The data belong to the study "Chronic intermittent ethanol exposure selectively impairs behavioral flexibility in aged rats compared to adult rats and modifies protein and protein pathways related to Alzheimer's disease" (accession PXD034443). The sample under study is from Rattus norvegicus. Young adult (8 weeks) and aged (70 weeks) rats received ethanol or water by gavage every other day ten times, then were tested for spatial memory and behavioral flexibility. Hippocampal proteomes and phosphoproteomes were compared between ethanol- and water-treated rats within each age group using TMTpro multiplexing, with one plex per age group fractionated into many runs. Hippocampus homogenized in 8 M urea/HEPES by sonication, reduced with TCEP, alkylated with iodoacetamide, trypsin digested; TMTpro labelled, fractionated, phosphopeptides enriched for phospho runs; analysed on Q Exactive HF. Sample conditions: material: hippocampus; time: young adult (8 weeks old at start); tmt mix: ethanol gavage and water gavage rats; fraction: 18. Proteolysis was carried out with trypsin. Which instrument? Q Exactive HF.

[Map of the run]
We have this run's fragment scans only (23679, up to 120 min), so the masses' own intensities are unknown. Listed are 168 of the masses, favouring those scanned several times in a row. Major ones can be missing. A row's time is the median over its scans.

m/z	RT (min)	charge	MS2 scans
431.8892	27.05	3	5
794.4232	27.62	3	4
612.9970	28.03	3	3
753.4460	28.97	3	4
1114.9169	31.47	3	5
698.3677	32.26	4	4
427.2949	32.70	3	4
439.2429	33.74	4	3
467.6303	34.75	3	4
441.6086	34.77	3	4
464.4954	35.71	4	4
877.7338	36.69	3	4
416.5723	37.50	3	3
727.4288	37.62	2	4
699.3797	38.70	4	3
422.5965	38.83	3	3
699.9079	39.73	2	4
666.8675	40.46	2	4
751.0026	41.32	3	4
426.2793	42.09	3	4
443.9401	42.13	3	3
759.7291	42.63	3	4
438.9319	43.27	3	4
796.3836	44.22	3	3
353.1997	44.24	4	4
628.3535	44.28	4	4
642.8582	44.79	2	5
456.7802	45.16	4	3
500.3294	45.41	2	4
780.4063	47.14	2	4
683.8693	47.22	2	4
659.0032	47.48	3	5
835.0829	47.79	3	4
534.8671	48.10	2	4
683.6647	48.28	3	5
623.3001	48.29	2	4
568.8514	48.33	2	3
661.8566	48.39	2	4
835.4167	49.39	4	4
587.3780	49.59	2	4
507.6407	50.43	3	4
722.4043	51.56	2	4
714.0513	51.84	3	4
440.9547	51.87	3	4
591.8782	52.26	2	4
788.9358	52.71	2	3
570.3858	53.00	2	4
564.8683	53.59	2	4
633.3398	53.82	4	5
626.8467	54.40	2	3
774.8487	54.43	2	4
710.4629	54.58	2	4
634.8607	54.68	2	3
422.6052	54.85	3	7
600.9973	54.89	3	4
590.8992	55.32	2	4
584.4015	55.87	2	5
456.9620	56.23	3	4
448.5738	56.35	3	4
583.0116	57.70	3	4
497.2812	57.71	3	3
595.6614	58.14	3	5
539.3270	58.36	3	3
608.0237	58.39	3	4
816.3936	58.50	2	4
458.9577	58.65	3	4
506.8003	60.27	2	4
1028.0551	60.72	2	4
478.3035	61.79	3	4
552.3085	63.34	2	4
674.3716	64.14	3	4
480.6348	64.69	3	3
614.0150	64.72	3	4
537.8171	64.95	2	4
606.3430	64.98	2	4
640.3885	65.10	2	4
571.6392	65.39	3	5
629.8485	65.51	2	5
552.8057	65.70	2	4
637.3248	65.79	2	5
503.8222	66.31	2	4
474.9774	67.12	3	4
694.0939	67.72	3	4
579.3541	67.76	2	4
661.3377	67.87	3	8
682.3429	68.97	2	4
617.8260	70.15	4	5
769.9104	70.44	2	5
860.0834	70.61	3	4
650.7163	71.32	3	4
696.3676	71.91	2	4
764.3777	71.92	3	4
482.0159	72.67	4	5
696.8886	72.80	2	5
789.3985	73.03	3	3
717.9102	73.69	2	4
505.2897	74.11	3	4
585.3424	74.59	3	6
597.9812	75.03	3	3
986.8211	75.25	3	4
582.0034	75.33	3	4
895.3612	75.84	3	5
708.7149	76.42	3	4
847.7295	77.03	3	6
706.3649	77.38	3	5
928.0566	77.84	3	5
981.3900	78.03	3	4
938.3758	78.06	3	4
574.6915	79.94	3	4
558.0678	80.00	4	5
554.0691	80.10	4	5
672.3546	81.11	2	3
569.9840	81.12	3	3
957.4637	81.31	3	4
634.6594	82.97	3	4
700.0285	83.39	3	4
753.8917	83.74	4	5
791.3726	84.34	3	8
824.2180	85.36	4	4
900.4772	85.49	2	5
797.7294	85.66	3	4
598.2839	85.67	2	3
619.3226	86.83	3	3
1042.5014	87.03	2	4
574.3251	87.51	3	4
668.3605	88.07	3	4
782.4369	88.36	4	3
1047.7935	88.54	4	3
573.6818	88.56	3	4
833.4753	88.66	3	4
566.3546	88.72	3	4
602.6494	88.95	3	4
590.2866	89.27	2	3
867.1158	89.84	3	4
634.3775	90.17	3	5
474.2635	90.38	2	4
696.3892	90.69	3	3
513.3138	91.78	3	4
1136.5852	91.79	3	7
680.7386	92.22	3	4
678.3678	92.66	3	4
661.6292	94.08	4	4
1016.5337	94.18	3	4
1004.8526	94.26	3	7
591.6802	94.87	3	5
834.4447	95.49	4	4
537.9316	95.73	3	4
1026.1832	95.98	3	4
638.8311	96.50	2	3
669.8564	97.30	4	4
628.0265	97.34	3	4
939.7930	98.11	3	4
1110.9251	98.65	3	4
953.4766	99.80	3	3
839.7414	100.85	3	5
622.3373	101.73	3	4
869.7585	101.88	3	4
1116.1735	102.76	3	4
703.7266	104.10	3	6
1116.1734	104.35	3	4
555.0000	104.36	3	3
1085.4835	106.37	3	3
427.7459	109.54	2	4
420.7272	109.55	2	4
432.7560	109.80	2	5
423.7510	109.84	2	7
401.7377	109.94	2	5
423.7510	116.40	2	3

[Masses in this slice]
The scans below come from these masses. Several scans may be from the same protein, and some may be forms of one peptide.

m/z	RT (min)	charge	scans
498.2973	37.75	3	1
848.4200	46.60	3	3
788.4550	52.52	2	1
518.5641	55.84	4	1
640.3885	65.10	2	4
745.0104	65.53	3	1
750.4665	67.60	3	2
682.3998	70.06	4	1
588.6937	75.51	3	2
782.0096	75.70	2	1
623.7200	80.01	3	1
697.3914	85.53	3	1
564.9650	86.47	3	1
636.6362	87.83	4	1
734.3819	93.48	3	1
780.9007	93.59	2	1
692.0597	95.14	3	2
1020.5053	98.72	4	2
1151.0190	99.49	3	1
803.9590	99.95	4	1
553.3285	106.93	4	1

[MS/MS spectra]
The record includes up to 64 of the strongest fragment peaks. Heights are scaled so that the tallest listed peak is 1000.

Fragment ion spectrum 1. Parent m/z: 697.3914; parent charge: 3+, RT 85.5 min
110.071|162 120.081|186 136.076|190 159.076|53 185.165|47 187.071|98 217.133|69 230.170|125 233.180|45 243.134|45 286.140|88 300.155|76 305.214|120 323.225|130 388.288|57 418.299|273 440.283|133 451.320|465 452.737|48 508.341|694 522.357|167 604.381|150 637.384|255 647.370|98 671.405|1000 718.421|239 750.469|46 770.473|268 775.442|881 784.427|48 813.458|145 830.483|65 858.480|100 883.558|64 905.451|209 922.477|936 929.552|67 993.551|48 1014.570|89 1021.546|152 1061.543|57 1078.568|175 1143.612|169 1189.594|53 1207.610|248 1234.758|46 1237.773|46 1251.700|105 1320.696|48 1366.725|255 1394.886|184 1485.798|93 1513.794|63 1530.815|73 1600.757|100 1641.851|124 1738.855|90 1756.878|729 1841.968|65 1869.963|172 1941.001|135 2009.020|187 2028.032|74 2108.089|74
Interpretation: [+304.2071]-IWNGM[+15.9949]VGELVYGK[+304.2071]
Probability correct: 0.99
Interpreted peaks: 671.405 -> y(3)+, 922.477 -> b(5)+, 775.442 -> b(4)+, 508.341 -> y(2)+, 451.320 -> y(1)+, 418.299 -> b(1)+, 770.473 -> y(4)+, 1207.610 -> b(8)+, 718.421 -> b(3)+, 905.451 -> b(5)-NH3+, 136.076 -> Y immonium, 1078.568 -> b(7)+, 1143.612 -> b(8)-CH4SO+, 1021.546 -> b(6)+, 604.381 -> b(2)+, 305.214 -> cleaved tag, 858.480 -> b(5)-CH4SO+, 187.071 -> int(GE), 1014.570 -> b(7)-CH4SO+, 286.140 -> int(VGE), 300.155 -> int(GEL), 883.558 -> y(5)+, 1061.543 -> b(7)-NH3+, 159.076 -> int(GE-CO), 1189.594 -> b(8)-H2O+, 993.551 -> a(6)+, 1320.696 -> b(9)+, 243.134 -> int(EL)

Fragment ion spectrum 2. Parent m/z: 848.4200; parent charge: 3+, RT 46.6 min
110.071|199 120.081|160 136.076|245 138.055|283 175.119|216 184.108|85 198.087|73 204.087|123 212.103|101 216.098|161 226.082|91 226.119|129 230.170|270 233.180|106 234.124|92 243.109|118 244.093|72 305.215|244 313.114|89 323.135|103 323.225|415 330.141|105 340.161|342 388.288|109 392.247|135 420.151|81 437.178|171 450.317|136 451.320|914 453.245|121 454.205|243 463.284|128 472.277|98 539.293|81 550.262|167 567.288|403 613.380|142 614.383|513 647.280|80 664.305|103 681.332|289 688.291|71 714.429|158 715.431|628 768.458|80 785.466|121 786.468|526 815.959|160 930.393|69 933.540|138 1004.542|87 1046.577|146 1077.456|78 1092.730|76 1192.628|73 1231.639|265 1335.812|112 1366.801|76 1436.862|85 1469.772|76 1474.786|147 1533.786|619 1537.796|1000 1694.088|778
Interpretation: NPQNINPSSSQNSQNFATYK[+304.2071]
Probability correct: 0.99
Interpreted peaks: 451.320 -> y(1)+, 715.431 -> y(3)+, 786.468 -> y(4)+, 614.383 -> y(2)+, 567.288 -> b(5)+, 340.161 -> b(3)+, 681.332 -> b(6)+, 136.076 -> Y immonium, 305.215 -> cleaved tag, 454.205 -> b(4)+, 437.178 -> b(4)-NH3+, 550.262 -> b(5)-NH3+, 120.081 -> F immonium, 933.540 -> y(5)+, 453.245 -> int(PQNI), 330.141 -> int(SQN), 664.305 -> b(6)-NH3+, 323.135 -> b(3)-NH3+, 212.103 -> b(2)+, 184.108 -> a(2)+, 539.293 -> a(5)+, 768.458 -> y(4)-H2O+

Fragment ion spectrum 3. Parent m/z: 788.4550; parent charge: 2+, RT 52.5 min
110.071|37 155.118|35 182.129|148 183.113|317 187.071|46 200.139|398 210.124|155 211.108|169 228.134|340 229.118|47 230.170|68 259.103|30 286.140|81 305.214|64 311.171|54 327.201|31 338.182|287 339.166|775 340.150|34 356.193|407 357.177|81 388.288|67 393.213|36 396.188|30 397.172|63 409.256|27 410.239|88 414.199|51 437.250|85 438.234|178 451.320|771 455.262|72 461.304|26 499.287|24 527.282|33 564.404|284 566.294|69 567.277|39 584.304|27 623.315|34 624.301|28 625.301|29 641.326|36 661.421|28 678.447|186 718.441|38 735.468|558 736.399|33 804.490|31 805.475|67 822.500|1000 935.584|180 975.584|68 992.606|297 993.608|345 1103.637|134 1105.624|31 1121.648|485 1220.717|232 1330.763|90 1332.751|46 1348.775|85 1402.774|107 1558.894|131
Interpretation: QVQVEGLSGNIK[+304.2071]
Probability correct: 0.99
Interpreted peaks: 822.500 -> y(5)+, 339.166 -> b(3)-NH3+, 451.320 -> y(1)+, 735.468 -> y(4)+, 1121.648 -> y(8)+, 356.193 -> b(3)+, 200.139 -> a(2)+, 993.608 -> y(7)+ M+1, 228.134 -> b(2)+, 992.606 -> y(7)+, 338.182 -> b(3)-H2O+, 564.404 -> y(2)+, 1220.717 -> y(9)+, 678.447 -> y(3)+, 935.584 -> y(6)+, 438.234 -> b(4)-NH3+, 211.108 -> b(2)-NH3+, 210.124 -> b(2)-H2O+, 1103.637 -> y(8)-H2O+, 1330.763 -> y(10)-H2O+, 437.250 -> b(4)-H2O+, 1348.775 -> y(10)+, 357.177 -> int(QVE), 286.140 -> int(VEG), 455.262 -> b(4)+, 566.294 -> b(5)-H2O+, 975.584 -> y(7)-NH3+, 805.475 -> y(5)-NH3+, 305.214 -> cleaved tag, 414.199 -> int(QVEG), 229.118 -> int(VE), 187.071 -> int(EG), 567.277 -> b(5)-NH3+, 718.441 -> y(4)-NH3+, 641.326 -> b(6)+, 623.315 -> b(6)-H2O+, 736.399 -> b(7)-H2O+, 327.201 -> int(VQV), 804.490 -> y(5)-H2O+, 259.103 -> int(SGN), 661.421 -> y(3)-NH3+, 624.301 -> b(6)-NH3+, 584.304 -> b(5)+

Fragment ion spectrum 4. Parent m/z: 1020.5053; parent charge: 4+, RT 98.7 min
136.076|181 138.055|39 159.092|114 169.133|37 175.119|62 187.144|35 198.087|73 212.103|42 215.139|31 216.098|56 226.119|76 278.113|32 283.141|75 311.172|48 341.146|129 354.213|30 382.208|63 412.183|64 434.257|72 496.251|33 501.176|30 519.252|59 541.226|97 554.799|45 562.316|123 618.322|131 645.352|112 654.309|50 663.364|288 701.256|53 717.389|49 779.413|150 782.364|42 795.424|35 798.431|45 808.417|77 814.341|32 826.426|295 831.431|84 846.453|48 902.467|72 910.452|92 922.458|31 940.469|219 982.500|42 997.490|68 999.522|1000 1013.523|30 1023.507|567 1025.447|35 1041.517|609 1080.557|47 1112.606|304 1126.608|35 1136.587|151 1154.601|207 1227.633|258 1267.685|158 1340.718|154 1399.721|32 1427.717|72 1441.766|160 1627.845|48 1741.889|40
Interpretation: [+304.2071]-EQTYNTLLC[+57.0215]PQDAELQENWTLDLPANVVEGSAR
Probability correct: 0.99
Interpreted peaks: 999.522 -> y(10)+, 1041.517 -> b(6)+, 1023.507 -> b(6)-H2O+, 1112.606 -> y(11)+, 826.426 -> b(4)+, 663.364 -> b(3)+, 1227.633 -> y(12)+, 940.469 -> b(5)+, 1154.601 -> b(7)+, 136.076 -> Y immonium, 1441.766 -> y(14)+, 1267.685 -> b(8)+, 1340.718 -> y(13)+, 1136.587 -> b(7)-H2O+, 618.322 -> y(6)+, 341.146 -> int(PQD), 562.316 -> b(2)+, 159.092 -> W immonium, 645.352 -> b(3)-H2O+, 541.226 -> int(PQDAE), 831.431 -> y(8)+, 808.417 -> b(4)-H2O+, 226.119 -> int(PQ), 283.141 -> int(PAN), 198.087 -> int(NT-H2O), 434.257 -> b(1)+, 902.467 -> y(9)+, 1427.717 -> b(9)+, 412.183 -> int(PQDA), 382.208 -> int(PANV), 175.119 -> y(1)+, 519.252 -> y(5)+, 216.098 -> int(NT), 654.309 -> int(PQDAEL), 717.389 -> y(7)+, 1627.845 -> y(15)+, 798.431 -> a(4)+, 982.500 -> y(10)-NH3+, 1741.889 -> y(16)+, 1126.608 -> a(7)+, 187.144 -> int(TL-CO), 278.113 -> int(YN), 1399.721 -> a(9)+, 922.458 -> b(5)-H2O+, 215.139 -> int(TL), 501.176 -> int(C[+57.0215]PQD), 1013.523 -> a(6)+

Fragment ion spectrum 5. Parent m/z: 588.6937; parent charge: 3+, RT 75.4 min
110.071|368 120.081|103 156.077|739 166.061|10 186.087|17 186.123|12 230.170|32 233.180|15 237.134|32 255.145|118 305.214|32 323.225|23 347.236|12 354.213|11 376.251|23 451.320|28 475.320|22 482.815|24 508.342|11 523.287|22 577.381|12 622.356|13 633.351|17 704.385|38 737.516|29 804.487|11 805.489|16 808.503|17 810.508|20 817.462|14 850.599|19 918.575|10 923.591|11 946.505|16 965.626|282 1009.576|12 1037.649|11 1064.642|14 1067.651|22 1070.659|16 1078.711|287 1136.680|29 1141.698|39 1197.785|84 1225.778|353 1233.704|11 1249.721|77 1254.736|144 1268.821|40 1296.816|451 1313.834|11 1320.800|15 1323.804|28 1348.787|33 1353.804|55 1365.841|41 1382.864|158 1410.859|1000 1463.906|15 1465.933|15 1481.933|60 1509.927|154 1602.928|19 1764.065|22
Interpretation: [+304.2071]-K[+304.2071]LDLFANVVH
Probability correct: 0.99
Interpreted peaks: 1410.859 -> b(7)+, 156.077 -> y(1)+, 1296.816 -> b(6)+, 110.071 -> H immonium, 1225.778 -> b(5)+, 1078.711 -> b(4)+, 965.626 -> b(3)+, 1382.864 -> a(7)+, 1509.927 -> b(8)+, 255.145 -> y(2)+, 120.081 -> F immonium, 1197.785 -> a(5)+, 1481.933 -> a(8)+, 1268.821 -> a(6)+, 237.134 -> y(2)-H2O+, 305.214 -> cleaved tag, 737.516 -> b(1)+, 1764.065 -> precursor+, 850.599 -> b(2)+, 186.087 -> int(AN), 354.213 -> y(3)+

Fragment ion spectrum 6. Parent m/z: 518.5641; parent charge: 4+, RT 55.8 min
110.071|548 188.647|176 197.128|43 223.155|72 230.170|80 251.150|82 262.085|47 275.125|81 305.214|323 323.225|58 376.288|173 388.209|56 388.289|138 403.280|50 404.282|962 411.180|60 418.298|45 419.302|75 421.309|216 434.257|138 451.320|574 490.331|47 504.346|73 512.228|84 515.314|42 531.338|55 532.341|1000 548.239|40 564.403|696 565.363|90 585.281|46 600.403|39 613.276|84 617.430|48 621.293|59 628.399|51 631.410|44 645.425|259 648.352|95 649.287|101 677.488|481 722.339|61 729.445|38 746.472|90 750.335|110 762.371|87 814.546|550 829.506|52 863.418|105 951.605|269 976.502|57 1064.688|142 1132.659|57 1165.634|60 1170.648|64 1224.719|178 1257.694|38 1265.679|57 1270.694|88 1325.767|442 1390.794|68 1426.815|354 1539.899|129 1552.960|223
Interpretation: [+304.2071]-VQLTTC[+57.0215]IHHIIK[+304.2071]
Probability correct: 0.99
Interpreted peaks: 532.341 -> b(2)+, 404.282 -> b(1)+, 564.403 -> y(2)+, 451.320 -> y(1)+, 814.546 -> y(4)+, 110.071 -> H immonium, 677.488 -> y(3)+, 1325.767 -> y(8)+, 1426.815 -> y(9)+, 305.214 -> cleaved tag, 951.605 -> y(5)+, 645.425 -> b(3)+, 1224.719 -> y(7)+, 376.288 -> a(1)+, 1064.688 -> y(6)+, 1539.899 -> y(10)+, 746.472 -> b(4)+, 512.228 -> int(TC[+57.0215]IH), 251.150 -> int(IH), 275.125 -> int(HH), 504.346 -> a(2)+, 223.155 -> int(IH-CO), 411.180 -> int(C[+57.0215]IH), 388.209 -> int(IHH), 829.506 -> b(5)-H2O+, 628.399 -> b(3)-NH3+, 617.430 -> a(3)+, 262.085 -> int(TC[+57.0215]), 515.314 -> b(2)-NH3+, 548.239 -> int(C[+57.0215]IHH), 1257.694 -> b(8)+, 729.445 -> b(4)-NH3+

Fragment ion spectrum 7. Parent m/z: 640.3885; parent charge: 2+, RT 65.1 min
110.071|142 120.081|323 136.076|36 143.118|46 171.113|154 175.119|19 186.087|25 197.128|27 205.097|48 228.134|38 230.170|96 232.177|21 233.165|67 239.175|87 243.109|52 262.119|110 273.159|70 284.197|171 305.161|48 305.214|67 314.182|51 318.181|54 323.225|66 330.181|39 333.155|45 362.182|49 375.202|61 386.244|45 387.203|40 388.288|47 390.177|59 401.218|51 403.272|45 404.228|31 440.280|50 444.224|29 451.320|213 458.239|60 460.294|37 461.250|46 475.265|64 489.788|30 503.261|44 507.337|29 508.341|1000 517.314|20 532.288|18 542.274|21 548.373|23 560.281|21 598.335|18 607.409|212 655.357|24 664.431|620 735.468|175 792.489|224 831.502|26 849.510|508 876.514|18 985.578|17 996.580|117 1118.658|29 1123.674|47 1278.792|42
Interpretation: no reliable match

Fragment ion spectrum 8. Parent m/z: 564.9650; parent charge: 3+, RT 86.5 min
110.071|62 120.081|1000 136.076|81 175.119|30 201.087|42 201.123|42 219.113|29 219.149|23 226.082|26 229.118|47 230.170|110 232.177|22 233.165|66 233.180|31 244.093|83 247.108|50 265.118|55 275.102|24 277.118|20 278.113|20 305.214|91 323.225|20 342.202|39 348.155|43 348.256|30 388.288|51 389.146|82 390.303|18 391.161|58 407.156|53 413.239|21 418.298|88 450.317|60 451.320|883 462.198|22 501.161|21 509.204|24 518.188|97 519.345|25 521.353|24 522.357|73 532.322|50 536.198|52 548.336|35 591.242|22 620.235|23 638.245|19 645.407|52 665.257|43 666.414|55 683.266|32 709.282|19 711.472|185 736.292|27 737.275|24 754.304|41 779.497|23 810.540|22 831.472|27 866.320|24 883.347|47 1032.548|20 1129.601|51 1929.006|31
Interpretation: EYNEFAEVFLK[+304.2071]
Probability correct: 0.99
Interpreted peaks: 120.081 -> F immonium, 451.320 -> y(1)+, 711.472 -> y(3)+, 518.188 -> b(4)-H2O+, 305.214 -> cleaved tag, 244.093 -> int(NE), 389.146 -> b(3)-H2O+, 136.076 -> Y immonium, 391.161 -> int(NEF), 265.118 -> a(2)+, 407.156 -> b(3)+, 536.198 -> b(4)+, 883.347 -> b(7)+, 229.118 -> int(EV), 348.155 -> int(EFA), 665.257 -> b(5)-H2O+, 201.123 -> int(EV-CO), 201.087 -> int(AE), 754.304 -> b(6)+, 683.266 -> b(5)+, 219.113 -> int(FA), 736.292 -> b(6)-H2O+, 226.082 -> int(NE-H2O), 866.320 -> b(7)-NH3+, 737.275 -> b(6)-NH3+, 275.102 -> b(2)-H2O+, 462.198 -> int(NEFA), 810.540 -> y(4)+, 278.113 -> int(YN), 277.118 -> int(EF)

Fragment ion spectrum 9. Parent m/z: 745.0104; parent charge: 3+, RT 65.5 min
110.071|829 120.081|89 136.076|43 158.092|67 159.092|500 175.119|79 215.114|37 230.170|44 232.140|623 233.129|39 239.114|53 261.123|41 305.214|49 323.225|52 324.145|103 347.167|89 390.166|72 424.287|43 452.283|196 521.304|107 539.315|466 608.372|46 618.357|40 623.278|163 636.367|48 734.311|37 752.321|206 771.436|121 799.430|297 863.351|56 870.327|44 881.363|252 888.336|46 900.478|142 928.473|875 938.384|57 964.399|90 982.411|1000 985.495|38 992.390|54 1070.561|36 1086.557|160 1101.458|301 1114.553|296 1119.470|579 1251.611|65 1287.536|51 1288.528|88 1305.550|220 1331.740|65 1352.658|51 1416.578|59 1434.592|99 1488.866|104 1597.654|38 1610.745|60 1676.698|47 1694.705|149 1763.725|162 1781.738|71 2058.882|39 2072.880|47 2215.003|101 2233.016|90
Interpretation: [+304.2071]-FSPYEWHTEEFEDGR
Probability correct: 0.99
Interpreted peaks: 982.411 -> y(8)+, 928.473 -> b(5)+, 110.071 -> H immonium, 232.140 -> y(2)+, 1119.470 -> y(9)+, 159.092 -> W immonium, 539.315 -> b(2)+, 1101.458 -> y(9)-H2O+, 799.430 -> b(4)+, 1114.553 -> b(6)+, 881.363 -> y(7)+, 1305.550 -> y(10)+, 752.321 -> y(6)+, 452.283 -> b(1)+, 623.278 -> y(5)+, 1763.725 -> y(14)-H2O+, 1086.557 -> a(6)+, 1694.705 -> y(13)+, 900.478 -> a(5)+, 771.436 -> a(4)+, 521.304 -> b(2)-H2O+, 324.145 -> int(WH), 1434.592 -> y(11)+, 964.399 -> y(8)-H2O+, 2233.016 -> precursor+, 347.167 -> y(3)+, 120.081 -> F immonium, 1288.528 -> y(10)-NH3+, 175.119 -> y(1)+, 390.166 -> int(PYE), 1781.738 -> y(14)+, 158.092 -> y(1)-NH3+, 1251.611 -> b(7)+, 1610.745 -> b(10)+, 1416.578 -> y(11)-H2O+, 863.351 -> y(7)-H2O+, 239.114 -> int(HT), 1352.658 -> b(8)+, 1287.536 -> y(10)-H2O+, 305.214 -> cleaved tag, 636.367 -> b(3)+, 1676.698 -> y(13)-H2O+, 608.372 -> a(3)+, 136.076 -> Y immonium, 424.287 -> a(1)+, 261.123 -> int(PY), 618.357 -> b(3)-H2O+, 233.129 -> int(PY-CO), 1597.654 -> y(12)+, 734.311 -> y(6)-H2O+, 215.114 -> y(2)-NH3+

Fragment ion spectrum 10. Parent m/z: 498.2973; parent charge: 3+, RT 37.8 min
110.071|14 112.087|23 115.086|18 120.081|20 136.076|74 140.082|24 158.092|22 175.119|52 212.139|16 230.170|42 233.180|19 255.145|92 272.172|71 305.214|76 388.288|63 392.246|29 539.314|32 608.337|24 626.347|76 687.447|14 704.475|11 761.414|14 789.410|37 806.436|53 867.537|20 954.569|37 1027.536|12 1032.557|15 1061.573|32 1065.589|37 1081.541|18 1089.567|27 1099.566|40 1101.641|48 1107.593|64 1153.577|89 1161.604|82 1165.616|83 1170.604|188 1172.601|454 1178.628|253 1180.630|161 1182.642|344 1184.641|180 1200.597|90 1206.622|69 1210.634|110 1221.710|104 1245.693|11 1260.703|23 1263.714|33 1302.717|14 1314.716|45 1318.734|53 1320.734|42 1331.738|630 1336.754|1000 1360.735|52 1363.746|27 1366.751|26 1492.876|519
Interpretation: [+304.2071]-SFSYK[+304.2071]PR
Probability correct: 0.90
Interpreted peaks: 1492.876 -> precursor+, 1221.710 -> b(5)+, 255.145 -> y(2)-NH3+, 626.347 -> b(3)+, 305.214 -> cleaved tag, 136.076 -> Y immonium, 272.172 -> y(2)+, 175.119 -> y(1)+, 1101.641 -> y(6)+, 954.569 -> y(5)+, 789.410 -> b(4)+, 539.314 -> b(2)+, 392.246 -> b(1)+, 608.337 -> b(3)-H2O+, 112.087 -> R-NH3 immonium, 158.092 -> y(1)-NH3+, 120.081 -> F immonium, 867.537 -> y(4)+, 761.414 -> a(4)+, 687.447 -> y(3)-NH3+, 704.475 -> y(3)+

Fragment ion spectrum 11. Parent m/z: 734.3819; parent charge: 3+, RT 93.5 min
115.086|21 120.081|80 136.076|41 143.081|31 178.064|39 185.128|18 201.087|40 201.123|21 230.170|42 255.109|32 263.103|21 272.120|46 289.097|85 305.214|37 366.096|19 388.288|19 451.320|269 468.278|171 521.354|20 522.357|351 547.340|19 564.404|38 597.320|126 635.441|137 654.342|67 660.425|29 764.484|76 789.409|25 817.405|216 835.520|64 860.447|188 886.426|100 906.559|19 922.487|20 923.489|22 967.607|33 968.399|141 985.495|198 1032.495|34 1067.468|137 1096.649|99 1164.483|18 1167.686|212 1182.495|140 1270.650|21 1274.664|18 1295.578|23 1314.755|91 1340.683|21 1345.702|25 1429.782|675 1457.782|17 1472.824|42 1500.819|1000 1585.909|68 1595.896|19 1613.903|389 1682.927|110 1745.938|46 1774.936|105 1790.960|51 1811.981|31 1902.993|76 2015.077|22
Interpretation: [+304.2071]-YEGYC[+47.9847]VDLAAEIAK[+304.2071]
Probability correct: 0.90
Interpreted peaks: 522.357 -> y(2)+, 451.320 -> y(1)+, 817.405 -> b(4)+, 468.278 -> b(1)+, 968.399 -> b(5)+, 1182.495 -> b(7)+, 635.441 -> y(3)+, 1067.468 -> b(6)+, 597.320 -> b(2)+, 764.484 -> y(4)+, 654.342 -> b(3)+, 835.520 -> y(5)+, 136.076 -> Y immonium, 305.214 -> cleaved tag, 789.409 -> a(4)+, 1295.578 -> b(8)+, 366.096 -> int(C[+47.9847]VD), 906.559 -> y(6)+, 1164.483 -> b(7)-H2O+

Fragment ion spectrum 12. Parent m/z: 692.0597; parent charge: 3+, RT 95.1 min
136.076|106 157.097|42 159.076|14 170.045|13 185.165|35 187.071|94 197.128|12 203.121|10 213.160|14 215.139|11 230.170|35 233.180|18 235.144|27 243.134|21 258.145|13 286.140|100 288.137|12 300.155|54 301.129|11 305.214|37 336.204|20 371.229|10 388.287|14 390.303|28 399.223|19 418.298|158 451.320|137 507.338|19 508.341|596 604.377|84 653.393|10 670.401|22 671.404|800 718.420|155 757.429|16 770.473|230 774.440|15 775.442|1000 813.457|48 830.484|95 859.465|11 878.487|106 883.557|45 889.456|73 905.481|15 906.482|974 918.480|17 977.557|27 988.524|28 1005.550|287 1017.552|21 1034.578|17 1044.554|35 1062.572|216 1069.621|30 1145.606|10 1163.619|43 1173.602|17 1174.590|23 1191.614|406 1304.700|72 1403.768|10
Compared with scan 1, this peptide measures about 16.00 Da lighter. Shared peaks include scan 1's b(2)+, b(3)+, b(4)+, y(1)+, y(2)+, y(3)+, y(4)+ and y(5)+. Shifted by that mass: scan 1's b(5)+ to 906.482, b(6)+ to 1005.550, b(7)+ to 1062.572, b(8)+ to 1191.614, b(9)+ to 1304.700.
Interpretation: [+304.2071]-IWNGMVGELVYGK[+304.2071]
Probability correct: 0.99
Interpreted peaks: 775.442 -> b(4)+, 906.482 -> b(5)+, 671.404 -> y(3)+, 508.341 -> y(2)+, 1191.614 -> b(8)+, 1005.550 -> b(6)+, 770.473 -> y(4)+, 1062.572 -> b(7)+, 418.298 -> b(1)+, 718.420 -> b(3)+, 451.320 -> y(1)+, 136.076 -> Y immonium, 878.487 -> a(5)+, 286.140 -> int(VGE), 187.071 -> int(GE), 604.377 -> b(2)+, 889.456 -> b(5)-NH3+, 1304.700 -> b(9)+, 300.155 -> int(GEL), 883.557 -> y(5)+, 1163.619 -> a(8)+, 157.097 -> int(VG), 305.214 -> cleaved tag, 185.165 -> int(LV-CO), 1044.554 -> b(7)-H2O+, 1069.621 -> y(7)+, 390.303 -> a(1)+, 988.524 -> b(6)-NH3+, 977.557 -> a(6)+, 1174.590 -> b(8)-NH3+, 243.134 -> int(EL), 336.204 -> y(3)++, 399.223 -> int(VGEL), 1173.602 -> b(8)-H2O+, 1034.578 -> a(7)+, 757.429 -> b(4)-H2O+, 213.160 -> int(LV), 159.076 -> int(GE-CO), 288.137 -> int(GMV), 301.129 -> int(WN), 215.139 -> int(EL-CO), 653.393 -> y(3)-H2O+, 1403.768 -> b(10)+

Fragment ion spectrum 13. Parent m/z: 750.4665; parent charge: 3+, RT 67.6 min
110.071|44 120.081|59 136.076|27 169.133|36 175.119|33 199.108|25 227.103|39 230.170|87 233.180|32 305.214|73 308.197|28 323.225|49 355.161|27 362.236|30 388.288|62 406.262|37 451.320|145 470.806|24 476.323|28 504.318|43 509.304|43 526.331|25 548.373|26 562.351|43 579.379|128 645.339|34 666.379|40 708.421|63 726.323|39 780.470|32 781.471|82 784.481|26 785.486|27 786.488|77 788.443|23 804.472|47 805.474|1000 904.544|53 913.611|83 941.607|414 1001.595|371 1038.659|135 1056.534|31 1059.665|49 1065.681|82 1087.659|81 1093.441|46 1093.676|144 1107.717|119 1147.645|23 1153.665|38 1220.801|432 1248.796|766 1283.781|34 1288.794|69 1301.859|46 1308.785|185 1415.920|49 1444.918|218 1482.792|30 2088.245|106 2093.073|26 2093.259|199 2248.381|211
Interpretation: [+304.2071]-GFK[+304.2071]PPIPVPEQK[+304.2071]
Probability correct: 0.99
Interpreted peaks: 805.474 -> y(4)+, 1248.796 -> b(6)+, 1220.801 -> a(6)+, 941.607 -> b(3)+, 1001.595 -> y(6)+, 1444.918 -> b(8)+, 1308.785 -> y(9)+, 451.320 -> y(1)+, 1038.659 -> b(4)+, 579.379 -> y(2)+, 913.611 -> a(3)+, 305.214 -> cleaved tag, 708.421 -> y(3)+, 120.081 -> F immonium, 904.544 -> y(5)+, 509.304 -> b(2)+, 562.351 -> y(2)-NH3+, 504.318 -> int(PPIPV), 227.103 -> int(PE), 362.236 -> b(1)+, 308.197 -> int(PPI), 355.161 -> int(PEQ), 199.108 -> int(PE-CO), 788.443 -> y(4)-NH3+

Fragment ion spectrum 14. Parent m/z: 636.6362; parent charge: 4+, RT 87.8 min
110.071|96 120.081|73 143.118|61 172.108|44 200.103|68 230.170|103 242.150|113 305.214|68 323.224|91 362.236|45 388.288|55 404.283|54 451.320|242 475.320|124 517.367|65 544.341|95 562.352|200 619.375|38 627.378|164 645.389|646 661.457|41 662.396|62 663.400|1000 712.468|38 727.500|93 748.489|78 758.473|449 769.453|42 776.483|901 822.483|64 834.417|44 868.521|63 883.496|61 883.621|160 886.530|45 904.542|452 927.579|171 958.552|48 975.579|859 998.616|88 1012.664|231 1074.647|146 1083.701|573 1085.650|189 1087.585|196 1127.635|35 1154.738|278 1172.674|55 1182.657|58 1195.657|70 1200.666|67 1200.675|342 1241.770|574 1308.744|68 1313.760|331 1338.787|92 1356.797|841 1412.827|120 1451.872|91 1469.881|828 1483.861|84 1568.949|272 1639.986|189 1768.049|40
Interpretation: [+304.2071]-GLSTLQAVLDSAAEK[+304.2071]K[+304.2071]
Probability correct: 0.99
Interpreted peaks: 663.400 -> b(4)+, 776.483 -> b(5)+, 975.579 -> b(7)+, 1356.797 -> y(7)+, 1469.881 -> y(8)+, 645.389 -> b(4)-H2O+, 1241.770 -> y(6)+, 1083.701 -> y(4)+, 904.542 -> b(6)+, 758.473 -> b(5)-H2O+, 1154.738 -> y(5)+, 1568.949 -> y(9)+, 451.320 -> y(1)+, 1012.664 -> y(3)+, 562.352 -> b(3)+, 1639.986 -> y(10)+, 883.621 -> y(2)+, 1074.647 -> b(8)+, 475.320 -> b(2)+, 242.150 -> int(LQ), 544.341 -> b(3)-H2O+, 1338.787 -> y(7)-H2O+, 1451.872 -> y(8)-H2O+, 748.489 -> a(5)+, 200.103 -> int(QA), 305.214 -> cleaved tag, 958.552 -> b(7)-NH3+, 886.530 -> b(6)-H2O+, 362.236 -> b(1)+, 172.108 -> int(QA-CO), 1768.049 -> y(11)+

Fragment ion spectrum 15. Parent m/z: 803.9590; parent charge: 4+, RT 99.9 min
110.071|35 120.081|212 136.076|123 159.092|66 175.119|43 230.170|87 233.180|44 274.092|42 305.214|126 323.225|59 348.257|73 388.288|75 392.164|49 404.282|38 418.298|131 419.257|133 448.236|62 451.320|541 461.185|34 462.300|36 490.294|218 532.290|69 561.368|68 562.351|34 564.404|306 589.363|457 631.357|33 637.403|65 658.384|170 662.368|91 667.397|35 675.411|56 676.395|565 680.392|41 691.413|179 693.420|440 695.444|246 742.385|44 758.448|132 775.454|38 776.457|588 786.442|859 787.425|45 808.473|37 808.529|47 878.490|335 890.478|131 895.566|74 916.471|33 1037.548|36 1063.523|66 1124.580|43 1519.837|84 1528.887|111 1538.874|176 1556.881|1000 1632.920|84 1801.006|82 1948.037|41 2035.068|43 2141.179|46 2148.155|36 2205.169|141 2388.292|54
Interpretation: [+304.2071]-EEVIDFSK[+304.2071]PFM[+15.9949]SLGISIMIK[+304.2071]
Probability correct: 0.99
Interpreted peaks: 1556.881 -> b(8)+, 451.320 -> y(1)+, 564.404 -> y(2)+, 695.444 -> y(3)+, 120.081 -> F immonium, 1538.874 -> b(8)-H2O+, 2205.169 -> b(14)+, 890.478 -> b(5)+, 305.214 -> cleaved tag, 1528.887 -> a(8)+, 662.368 -> b(3)+, 1801.006 -> b(10)+, 895.566 -> y(5)+, 392.164 -> int(PFM[+15.9949]), 808.529 -> y(4)+, 2141.179 -> b(14)-CH4SO+, 1124.580 -> b(7)+, 2035.068 -> b(12)+, 1948.037 -> b(11)+, 775.454 -> b(4)+, 2148.155 -> b(13)+, 1037.548 -> b(6)+

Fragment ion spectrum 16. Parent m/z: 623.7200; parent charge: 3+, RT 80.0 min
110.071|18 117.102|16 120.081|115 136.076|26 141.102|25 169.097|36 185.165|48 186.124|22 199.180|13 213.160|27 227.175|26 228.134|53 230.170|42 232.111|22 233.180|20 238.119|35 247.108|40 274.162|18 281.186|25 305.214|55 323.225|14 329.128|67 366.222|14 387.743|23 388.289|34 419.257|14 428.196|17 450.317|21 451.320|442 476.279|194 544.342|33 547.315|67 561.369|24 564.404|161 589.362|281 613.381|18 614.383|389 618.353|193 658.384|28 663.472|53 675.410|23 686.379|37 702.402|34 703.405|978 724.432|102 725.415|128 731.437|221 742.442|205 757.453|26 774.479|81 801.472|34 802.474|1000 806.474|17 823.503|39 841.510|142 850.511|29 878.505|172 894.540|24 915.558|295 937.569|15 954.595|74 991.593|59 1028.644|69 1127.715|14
Interpretation: [+304.2071]-GNINVILVQYK[+304.2071]
Probability correct: 0.99
Interpreted peaks: 802.474 -> b(5)+, 703.405 -> b(4)+, 451.320 -> y(1)+, 614.383 -> y(2)+, 915.558 -> b(6)+, 589.362 -> b(3)+, 742.442 -> y(3)+, 476.279 -> b(2)+, 841.510 -> y(4)+, 725.415 -> y(3)-NH3+, 724.432 -> y(3)-H2O+, 774.479 -> a(5)+, 954.595 -> y(5)+, 1028.644 -> b(7)+, 305.214 -> cleaved tag, 228.134 -> int(NI), 185.165 -> int(VI-CO), 823.503 -> y(4)-H2O+, 686.379 -> b(4)-NH3+, 213.160 -> int(VI), 227.175 -> int(IL), 136.076 -> Y immonium, 561.369 -> a(3)+, 675.410 -> a(4)+, 937.569 -> y(5)-NH3+, 1127.715 -> b(8)+, 199.180 -> int(IL-CO)

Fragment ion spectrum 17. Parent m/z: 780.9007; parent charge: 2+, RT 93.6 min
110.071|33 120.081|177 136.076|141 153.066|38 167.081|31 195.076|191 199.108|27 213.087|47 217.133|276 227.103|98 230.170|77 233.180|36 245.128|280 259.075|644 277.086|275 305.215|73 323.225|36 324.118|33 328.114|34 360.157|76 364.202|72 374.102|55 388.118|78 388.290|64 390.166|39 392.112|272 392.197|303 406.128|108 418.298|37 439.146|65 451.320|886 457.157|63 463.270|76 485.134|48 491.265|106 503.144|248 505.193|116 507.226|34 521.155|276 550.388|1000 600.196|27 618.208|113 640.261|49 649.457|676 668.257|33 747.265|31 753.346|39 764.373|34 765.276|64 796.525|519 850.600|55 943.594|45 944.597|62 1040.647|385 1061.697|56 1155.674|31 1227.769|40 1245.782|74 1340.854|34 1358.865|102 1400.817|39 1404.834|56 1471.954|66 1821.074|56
Interpretation: [+42.0106]-SM[+15.9949]EDPFFVVK[+304.2071]
Probability correct: 0.99
Interpreted peaks: 550.388 -> y(2)+, 451.320 -> y(1)+, 649.457 -> y(3)+, 259.075 -> b(2)-H2O+, 796.525 -> y(4)+, 1040.647 -> y(6)+, 392.197 -> int(PFF), 245.128 -> int(PF), 217.133 -> int(PF-CO), 521.155 -> b(4)+, 277.086 -> b(2)+, 392.112 -> int(M[+15.9949]ED), 503.144 -> b(4)-H2O+, 120.081 -> F immonium, 618.208 -> b(5)+, 406.128 -> b(3)+, 491.265 -> int(PFFV), 388.118 -> b(3)-H2O+, 360.157 -> int(DPF), 305.215 -> cleaved tag, 765.276 -> b(6)+, 457.157 -> b(4)-CH4SO+, 374.102 -> int(M[+15.9949]ED-H2O), 213.087 -> b(2)-CH4SO+, 943.594 -> y(5)+, 507.226 -> int(DPFF), 747.265 -> b(6)-H2O+, 1155.674 -> y(7)+, 600.196 -> b(5)-H2O+

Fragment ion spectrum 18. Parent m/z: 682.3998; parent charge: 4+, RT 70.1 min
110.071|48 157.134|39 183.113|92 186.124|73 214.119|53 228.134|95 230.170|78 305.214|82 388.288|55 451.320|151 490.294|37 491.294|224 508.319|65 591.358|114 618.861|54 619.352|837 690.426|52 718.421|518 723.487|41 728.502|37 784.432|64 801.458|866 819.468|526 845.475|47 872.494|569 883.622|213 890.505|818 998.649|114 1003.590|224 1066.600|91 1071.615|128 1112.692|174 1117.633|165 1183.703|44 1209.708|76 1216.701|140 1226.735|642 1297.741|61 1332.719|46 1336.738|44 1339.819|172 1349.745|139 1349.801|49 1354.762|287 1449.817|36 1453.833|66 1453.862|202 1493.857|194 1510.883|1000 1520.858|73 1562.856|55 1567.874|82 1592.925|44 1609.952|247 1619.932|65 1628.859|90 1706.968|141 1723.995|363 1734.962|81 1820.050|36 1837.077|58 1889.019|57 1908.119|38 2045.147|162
Interpretation: [+304.2071]-WQVTAINVGNINNDK[+304.2071]K[+304.2071]
Probability correct: 0.99
Interpreted peaks: 1510.883 -> y(8)+, 801.458 -> b(4)-H2O+, 619.352 -> b(2)+, 890.505 -> b(5)+, 1226.735 -> y(5)+, 872.494 -> b(5)-H2O+, 819.468 -> b(4)+, 718.421 -> b(3)+, 1723.995 -> y(10)+, 1609.952 -> y(9)+, 1003.590 -> b(6)+, 491.294 -> b(1)+, 883.622 -> y(2)+, 1453.862 -> y(7)+, 1493.857 -> y(8)-NH3+, 1112.692 -> y(4)+, 1339.819 -> y(6)+, 1117.633 -> b(7)+, 451.320 -> y(1)+, 1706.968 -> y(10)-NH3+, 1216.701 -> b(8)+, 591.358 -> a(2)+, 998.649 -> y(3)+, 228.134 -> int(QV), 305.214 -> cleaved tag, 1209.708 -> y(5)-NH3+, 186.124 -> int(NV-CO), 1837.077 -> y(11)+, 214.119 -> int(NV), 690.426 -> a(3)+, 1592.925 -> y(9)-NH3+, 1908.119 -> y(12)+, 1820.050 -> y(11)-NH3+

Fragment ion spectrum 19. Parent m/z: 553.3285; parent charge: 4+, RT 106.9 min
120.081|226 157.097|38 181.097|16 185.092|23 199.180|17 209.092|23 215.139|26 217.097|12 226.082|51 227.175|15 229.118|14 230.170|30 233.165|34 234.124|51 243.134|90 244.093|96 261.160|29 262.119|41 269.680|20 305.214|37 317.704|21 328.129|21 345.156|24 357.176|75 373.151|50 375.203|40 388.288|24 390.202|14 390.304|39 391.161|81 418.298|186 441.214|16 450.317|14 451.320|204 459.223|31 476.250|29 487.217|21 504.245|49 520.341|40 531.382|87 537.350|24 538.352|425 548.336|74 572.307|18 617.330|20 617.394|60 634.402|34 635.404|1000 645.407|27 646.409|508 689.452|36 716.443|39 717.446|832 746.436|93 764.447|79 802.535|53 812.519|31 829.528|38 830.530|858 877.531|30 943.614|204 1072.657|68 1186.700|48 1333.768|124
Interpretation: [+304.2071]-LIDALIENFLEPSK[+304.2071]
Probability correct: 0.99
Interpreted peaks: 635.404 -> y(3)+, 830.530 -> b(5)+, 717.446 -> b(4)+, 646.409 -> b(3)+, 538.352 -> y(2)+, 120.081 -> F immonium, 451.320 -> y(1)+, 943.614 -> b(6)+, 418.298 -> b(1)+, 1333.768 -> b(9)+, 244.093 -> int(EN), 746.436 -> y(4)-H2O+, 243.134 -> int(IE), 531.382 -> b(2)+, 391.161 -> int(ENF), 764.447 -> y(4)+, 357.176 -> int(IEN), 1072.657 -> b(7)+, 617.394 -> y(3)-H2O+, 802.535 -> a(5)+, 234.124 -> int(NF-CO), 226.082 -> int(EN-H2O), 373.151 -> int(ENF-H2O), 504.245 -> int(IENF), 1186.700 -> b(8)+, 262.119 -> int(NF), 375.203 -> int(NFL), 520.341 -> y(2)-H2O+, 390.304 -> a(1)+, 157.097 -> int(PS-CO), 305.214 -> cleaved tag, 689.452 -> a(4)+, 233.165 -> int(FL-CO), 812.519 -> b(5)-H2O+, 877.531 -> y(5)+, 261.160 -> int(FL), 215.139 -> int(IE-CO), 185.092 -> int(PS), 269.680 -> y(2)++, 199.180 -> int(LI-CO), 227.175 -> int(LI), 390.202 -> int(FLE), 229.118 -> int(ID)

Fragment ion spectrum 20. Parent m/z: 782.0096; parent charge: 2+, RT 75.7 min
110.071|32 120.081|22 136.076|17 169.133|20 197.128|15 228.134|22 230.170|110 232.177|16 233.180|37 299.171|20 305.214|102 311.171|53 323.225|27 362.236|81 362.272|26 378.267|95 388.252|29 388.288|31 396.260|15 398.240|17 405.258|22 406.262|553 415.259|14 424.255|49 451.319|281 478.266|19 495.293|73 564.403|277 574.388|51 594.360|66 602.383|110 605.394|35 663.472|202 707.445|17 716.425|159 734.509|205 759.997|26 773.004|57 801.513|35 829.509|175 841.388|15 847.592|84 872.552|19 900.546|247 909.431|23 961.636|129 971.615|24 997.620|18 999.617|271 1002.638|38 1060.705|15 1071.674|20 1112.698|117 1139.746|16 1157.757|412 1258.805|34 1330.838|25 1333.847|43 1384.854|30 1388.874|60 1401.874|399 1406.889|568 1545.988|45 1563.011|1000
Interpretation: [+304.2071]-TPVNLAVLK[+304.2071]
Probability correct: 0.99
Interpreted peaks: 1563.011 -> precursor+, 406.262 -> b(1)+, 1157.757 -> y(8)+, 451.319 -> y(1)+, 564.403 -> y(2)+, 999.617 -> b(7)+, 900.546 -> b(6)+, 734.509 -> y(4)+, 663.472 -> y(3)+, 829.509 -> b(5)+, 716.425 -> b(4)+, 961.636 -> y(6)+, 1112.698 -> b(8)+, 602.383 -> b(3)+, 305.214 -> cleaved tag, 378.267 -> a(1)+, 847.592 -> y(5)+, 495.293 -> int(PVNLA), 594.360 -> int(PVNLAV), 773.004 -> precursor-H2O++, 311.171 -> int(PVN), 574.388 -> a(3)+, 424.255 -> int(PVNL), 801.513 -> a(5)+, 971.615 -> a(7)+, 228.134 -> int(NL), 299.171 -> int(NLA), 169.133 -> int(PV-CO), 872.552 -> a(6)+, 398.240 -> int(VNLA), 1060.705 -> y(7)+, 197.128 -> int(PV)

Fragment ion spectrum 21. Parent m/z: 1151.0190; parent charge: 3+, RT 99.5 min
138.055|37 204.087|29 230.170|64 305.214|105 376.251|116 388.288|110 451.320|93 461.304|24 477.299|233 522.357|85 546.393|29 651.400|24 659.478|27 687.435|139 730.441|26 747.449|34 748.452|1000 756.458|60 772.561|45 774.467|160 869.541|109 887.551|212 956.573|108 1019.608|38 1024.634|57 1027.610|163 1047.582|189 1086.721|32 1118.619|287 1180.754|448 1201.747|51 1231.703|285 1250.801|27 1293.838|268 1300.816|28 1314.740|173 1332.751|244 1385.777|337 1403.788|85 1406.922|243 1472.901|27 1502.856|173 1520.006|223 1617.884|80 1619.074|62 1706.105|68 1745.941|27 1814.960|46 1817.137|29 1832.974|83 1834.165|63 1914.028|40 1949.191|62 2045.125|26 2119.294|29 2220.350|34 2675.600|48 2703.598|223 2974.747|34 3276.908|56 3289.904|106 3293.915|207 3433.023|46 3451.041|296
Interpretation: [+304.2071]-ATPLSLC[+57.0215]ALTAVDQSVLLLK[+304.2071]PEAK[+304.2071]
Probability correct: 0.99
Interpreted peaks: 748.452 -> y(4)+, 1180.754 -> y(5)+, 1385.777 -> b(11)-H2O+, 3451.041 -> precursor+, 1118.619 -> b(8)+, 1231.703 -> b(9)+, 1293.838 -> y(6)+, 1332.751 -> b(10)+, 1406.922 -> y(7)+, 477.299 -> b(2)+, 2703.598 -> b(20)+, 1520.006 -> y(8)+, 887.551 -> b(6)+, 1047.582 -> b(7)+, 1314.740 -> b(10)-H2O+, 1502.856 -> b(12)+, 774.467 -> b(5)+, 687.435 -> b(4)+, 376.251 -> b(1)+, 869.541 -> b(6)-H2O+, 305.214 -> cleaved tag, 451.320 -> y(1)+, 1403.788 -> b(11)+, 522.357 -> y(2)+, 1832.974 -> b(15)+, 1617.884 -> b(13)+, 1706.105 -> y(10)+, 1834.165 -> y(11)+, 1619.074 -> y(9)+, 1949.191 -> y(12)+, 756.458 -> b(5)-H2O+, 1024.634 -> y(13)++, 2675.600 -> a(20)+, 1814.960 -> b(15)-H2O+, 772.561 -> int(LLLK[+304.2071]), 1914.028 -> b(16)-H2O+, 2974.747 -> y(22)+, 2220.350 -> y(15)+, 546.393 -> int(LK[+304.2071]), 1817.137 -> y(11)-NH3+, 2119.294 -> y(14)+, 1745.941 -> b(14)+, 659.478 -> int(LLK[+304.2071]), 730.441 -> y(4)-H2O+, 2045.125 -> b(17)+, 651.400 -> y(3)+

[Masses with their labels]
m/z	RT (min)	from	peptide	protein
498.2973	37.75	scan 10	[+304.2071]-SFSYK[+304.2071]PR	A1m
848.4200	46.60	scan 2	NPQNINPSSSQNSQNFATYK[+304.2071]	Gria2
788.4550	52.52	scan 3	QVQVEGLSGNIK[+304.2071]	Gria2
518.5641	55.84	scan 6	[+304.2071]-VQLTTC[+57.0215]IHHIIK[+304.2071]	Ipo7
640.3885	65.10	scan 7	unassigned	-
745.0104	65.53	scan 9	[+304.2071]-FSPYEWHTEEFEDGR	Gria2
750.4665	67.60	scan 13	[+304.2071]-GFK[+304.2071]PPIPVPEQK[+304.2071]	Pgm2l1
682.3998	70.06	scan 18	[+304.2071]-WQVTAINVGNINNDK[+304.2071]K[+304.2071]	Gria2
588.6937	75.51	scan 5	[+304.2071]-K[+304.2071]LDLFANVVH	Idh3B
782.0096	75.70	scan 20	[+304.2071]-TPVNLAVLK[+304.2071]	a variant or close relative of Gria2
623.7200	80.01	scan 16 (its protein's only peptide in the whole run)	[+304.2071]-GNINVILVQYK[+304.2071]	Il1rap (rests on one peptide)
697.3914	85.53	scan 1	[+304.2071]-IWNGM[+15.9949]VGELVYGK[+304.2071]	Gria2 (or a close relative)
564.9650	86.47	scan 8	EYNEFAEVFLK[+304.2071]	Ipo7
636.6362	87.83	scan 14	[+304.2071]-GLSTLQAVLDSAAEK[+304.2071]K[+304.2071]	Gria2
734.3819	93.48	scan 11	[+304.2071]-YEGYC[+47.9847]VDLAAEIAK[+304.2071]	Gria2
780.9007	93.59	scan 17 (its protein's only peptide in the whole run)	[+42.0106]-SM[+15.9949]EDPFFVVK[+304.2071]	Stx6 (rests on one peptide)
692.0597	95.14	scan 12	[+304.2071]-IWNGMVGELVYGK[+304.2071]	Gria2 (or a close relative)
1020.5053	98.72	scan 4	[+304.2071]-EQTYNTLLC[+57.0215]PQDAELQENWTLDLPANVVEGSAR	A1m
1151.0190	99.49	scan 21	[+304.2071]-ATPLSLC[+57.0215]ALTAVDQSVLLLK[+304.2071]PEAK[+304.2071]	A1m
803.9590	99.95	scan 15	[+304.2071]-EEVIDFSK[+304.2071]PFM[+15.9949]SLGISIMIK[+304.2071]	Gria2 (or a close relative)
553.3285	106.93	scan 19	[+304.2071]-LIDALIENFLEPSK[+304.2071]	Pgm2l1

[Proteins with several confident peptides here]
- Scans 1, 2, 3, 9, 11, 12, 14, 15, 18 and 20: 9 peptides of Glutamate receptor 2 (Gria2, P19491) or of its close relatives.
- Scans 4, 10 and 21: 3 peptides of Alpha-1-macroglobulin (A1m, Q63041). These scans cover residues 588-611, 927-959 and 1212-1218 of its 1500 residues.
- Scans 6 and 8: 2 peptides of Importin 7 (Predicted), isoform CRA_c (Ipo7, A6I801). These scans cover residues 108-119 and 284-294 of its 1038 residues.
- Scans 13 and 19: 2 peptides of RCG40012, isoform CRA_a (Pgm2l1, A6I6M0). These scans cover residues 281-292 and 600-613 of its 621 residues.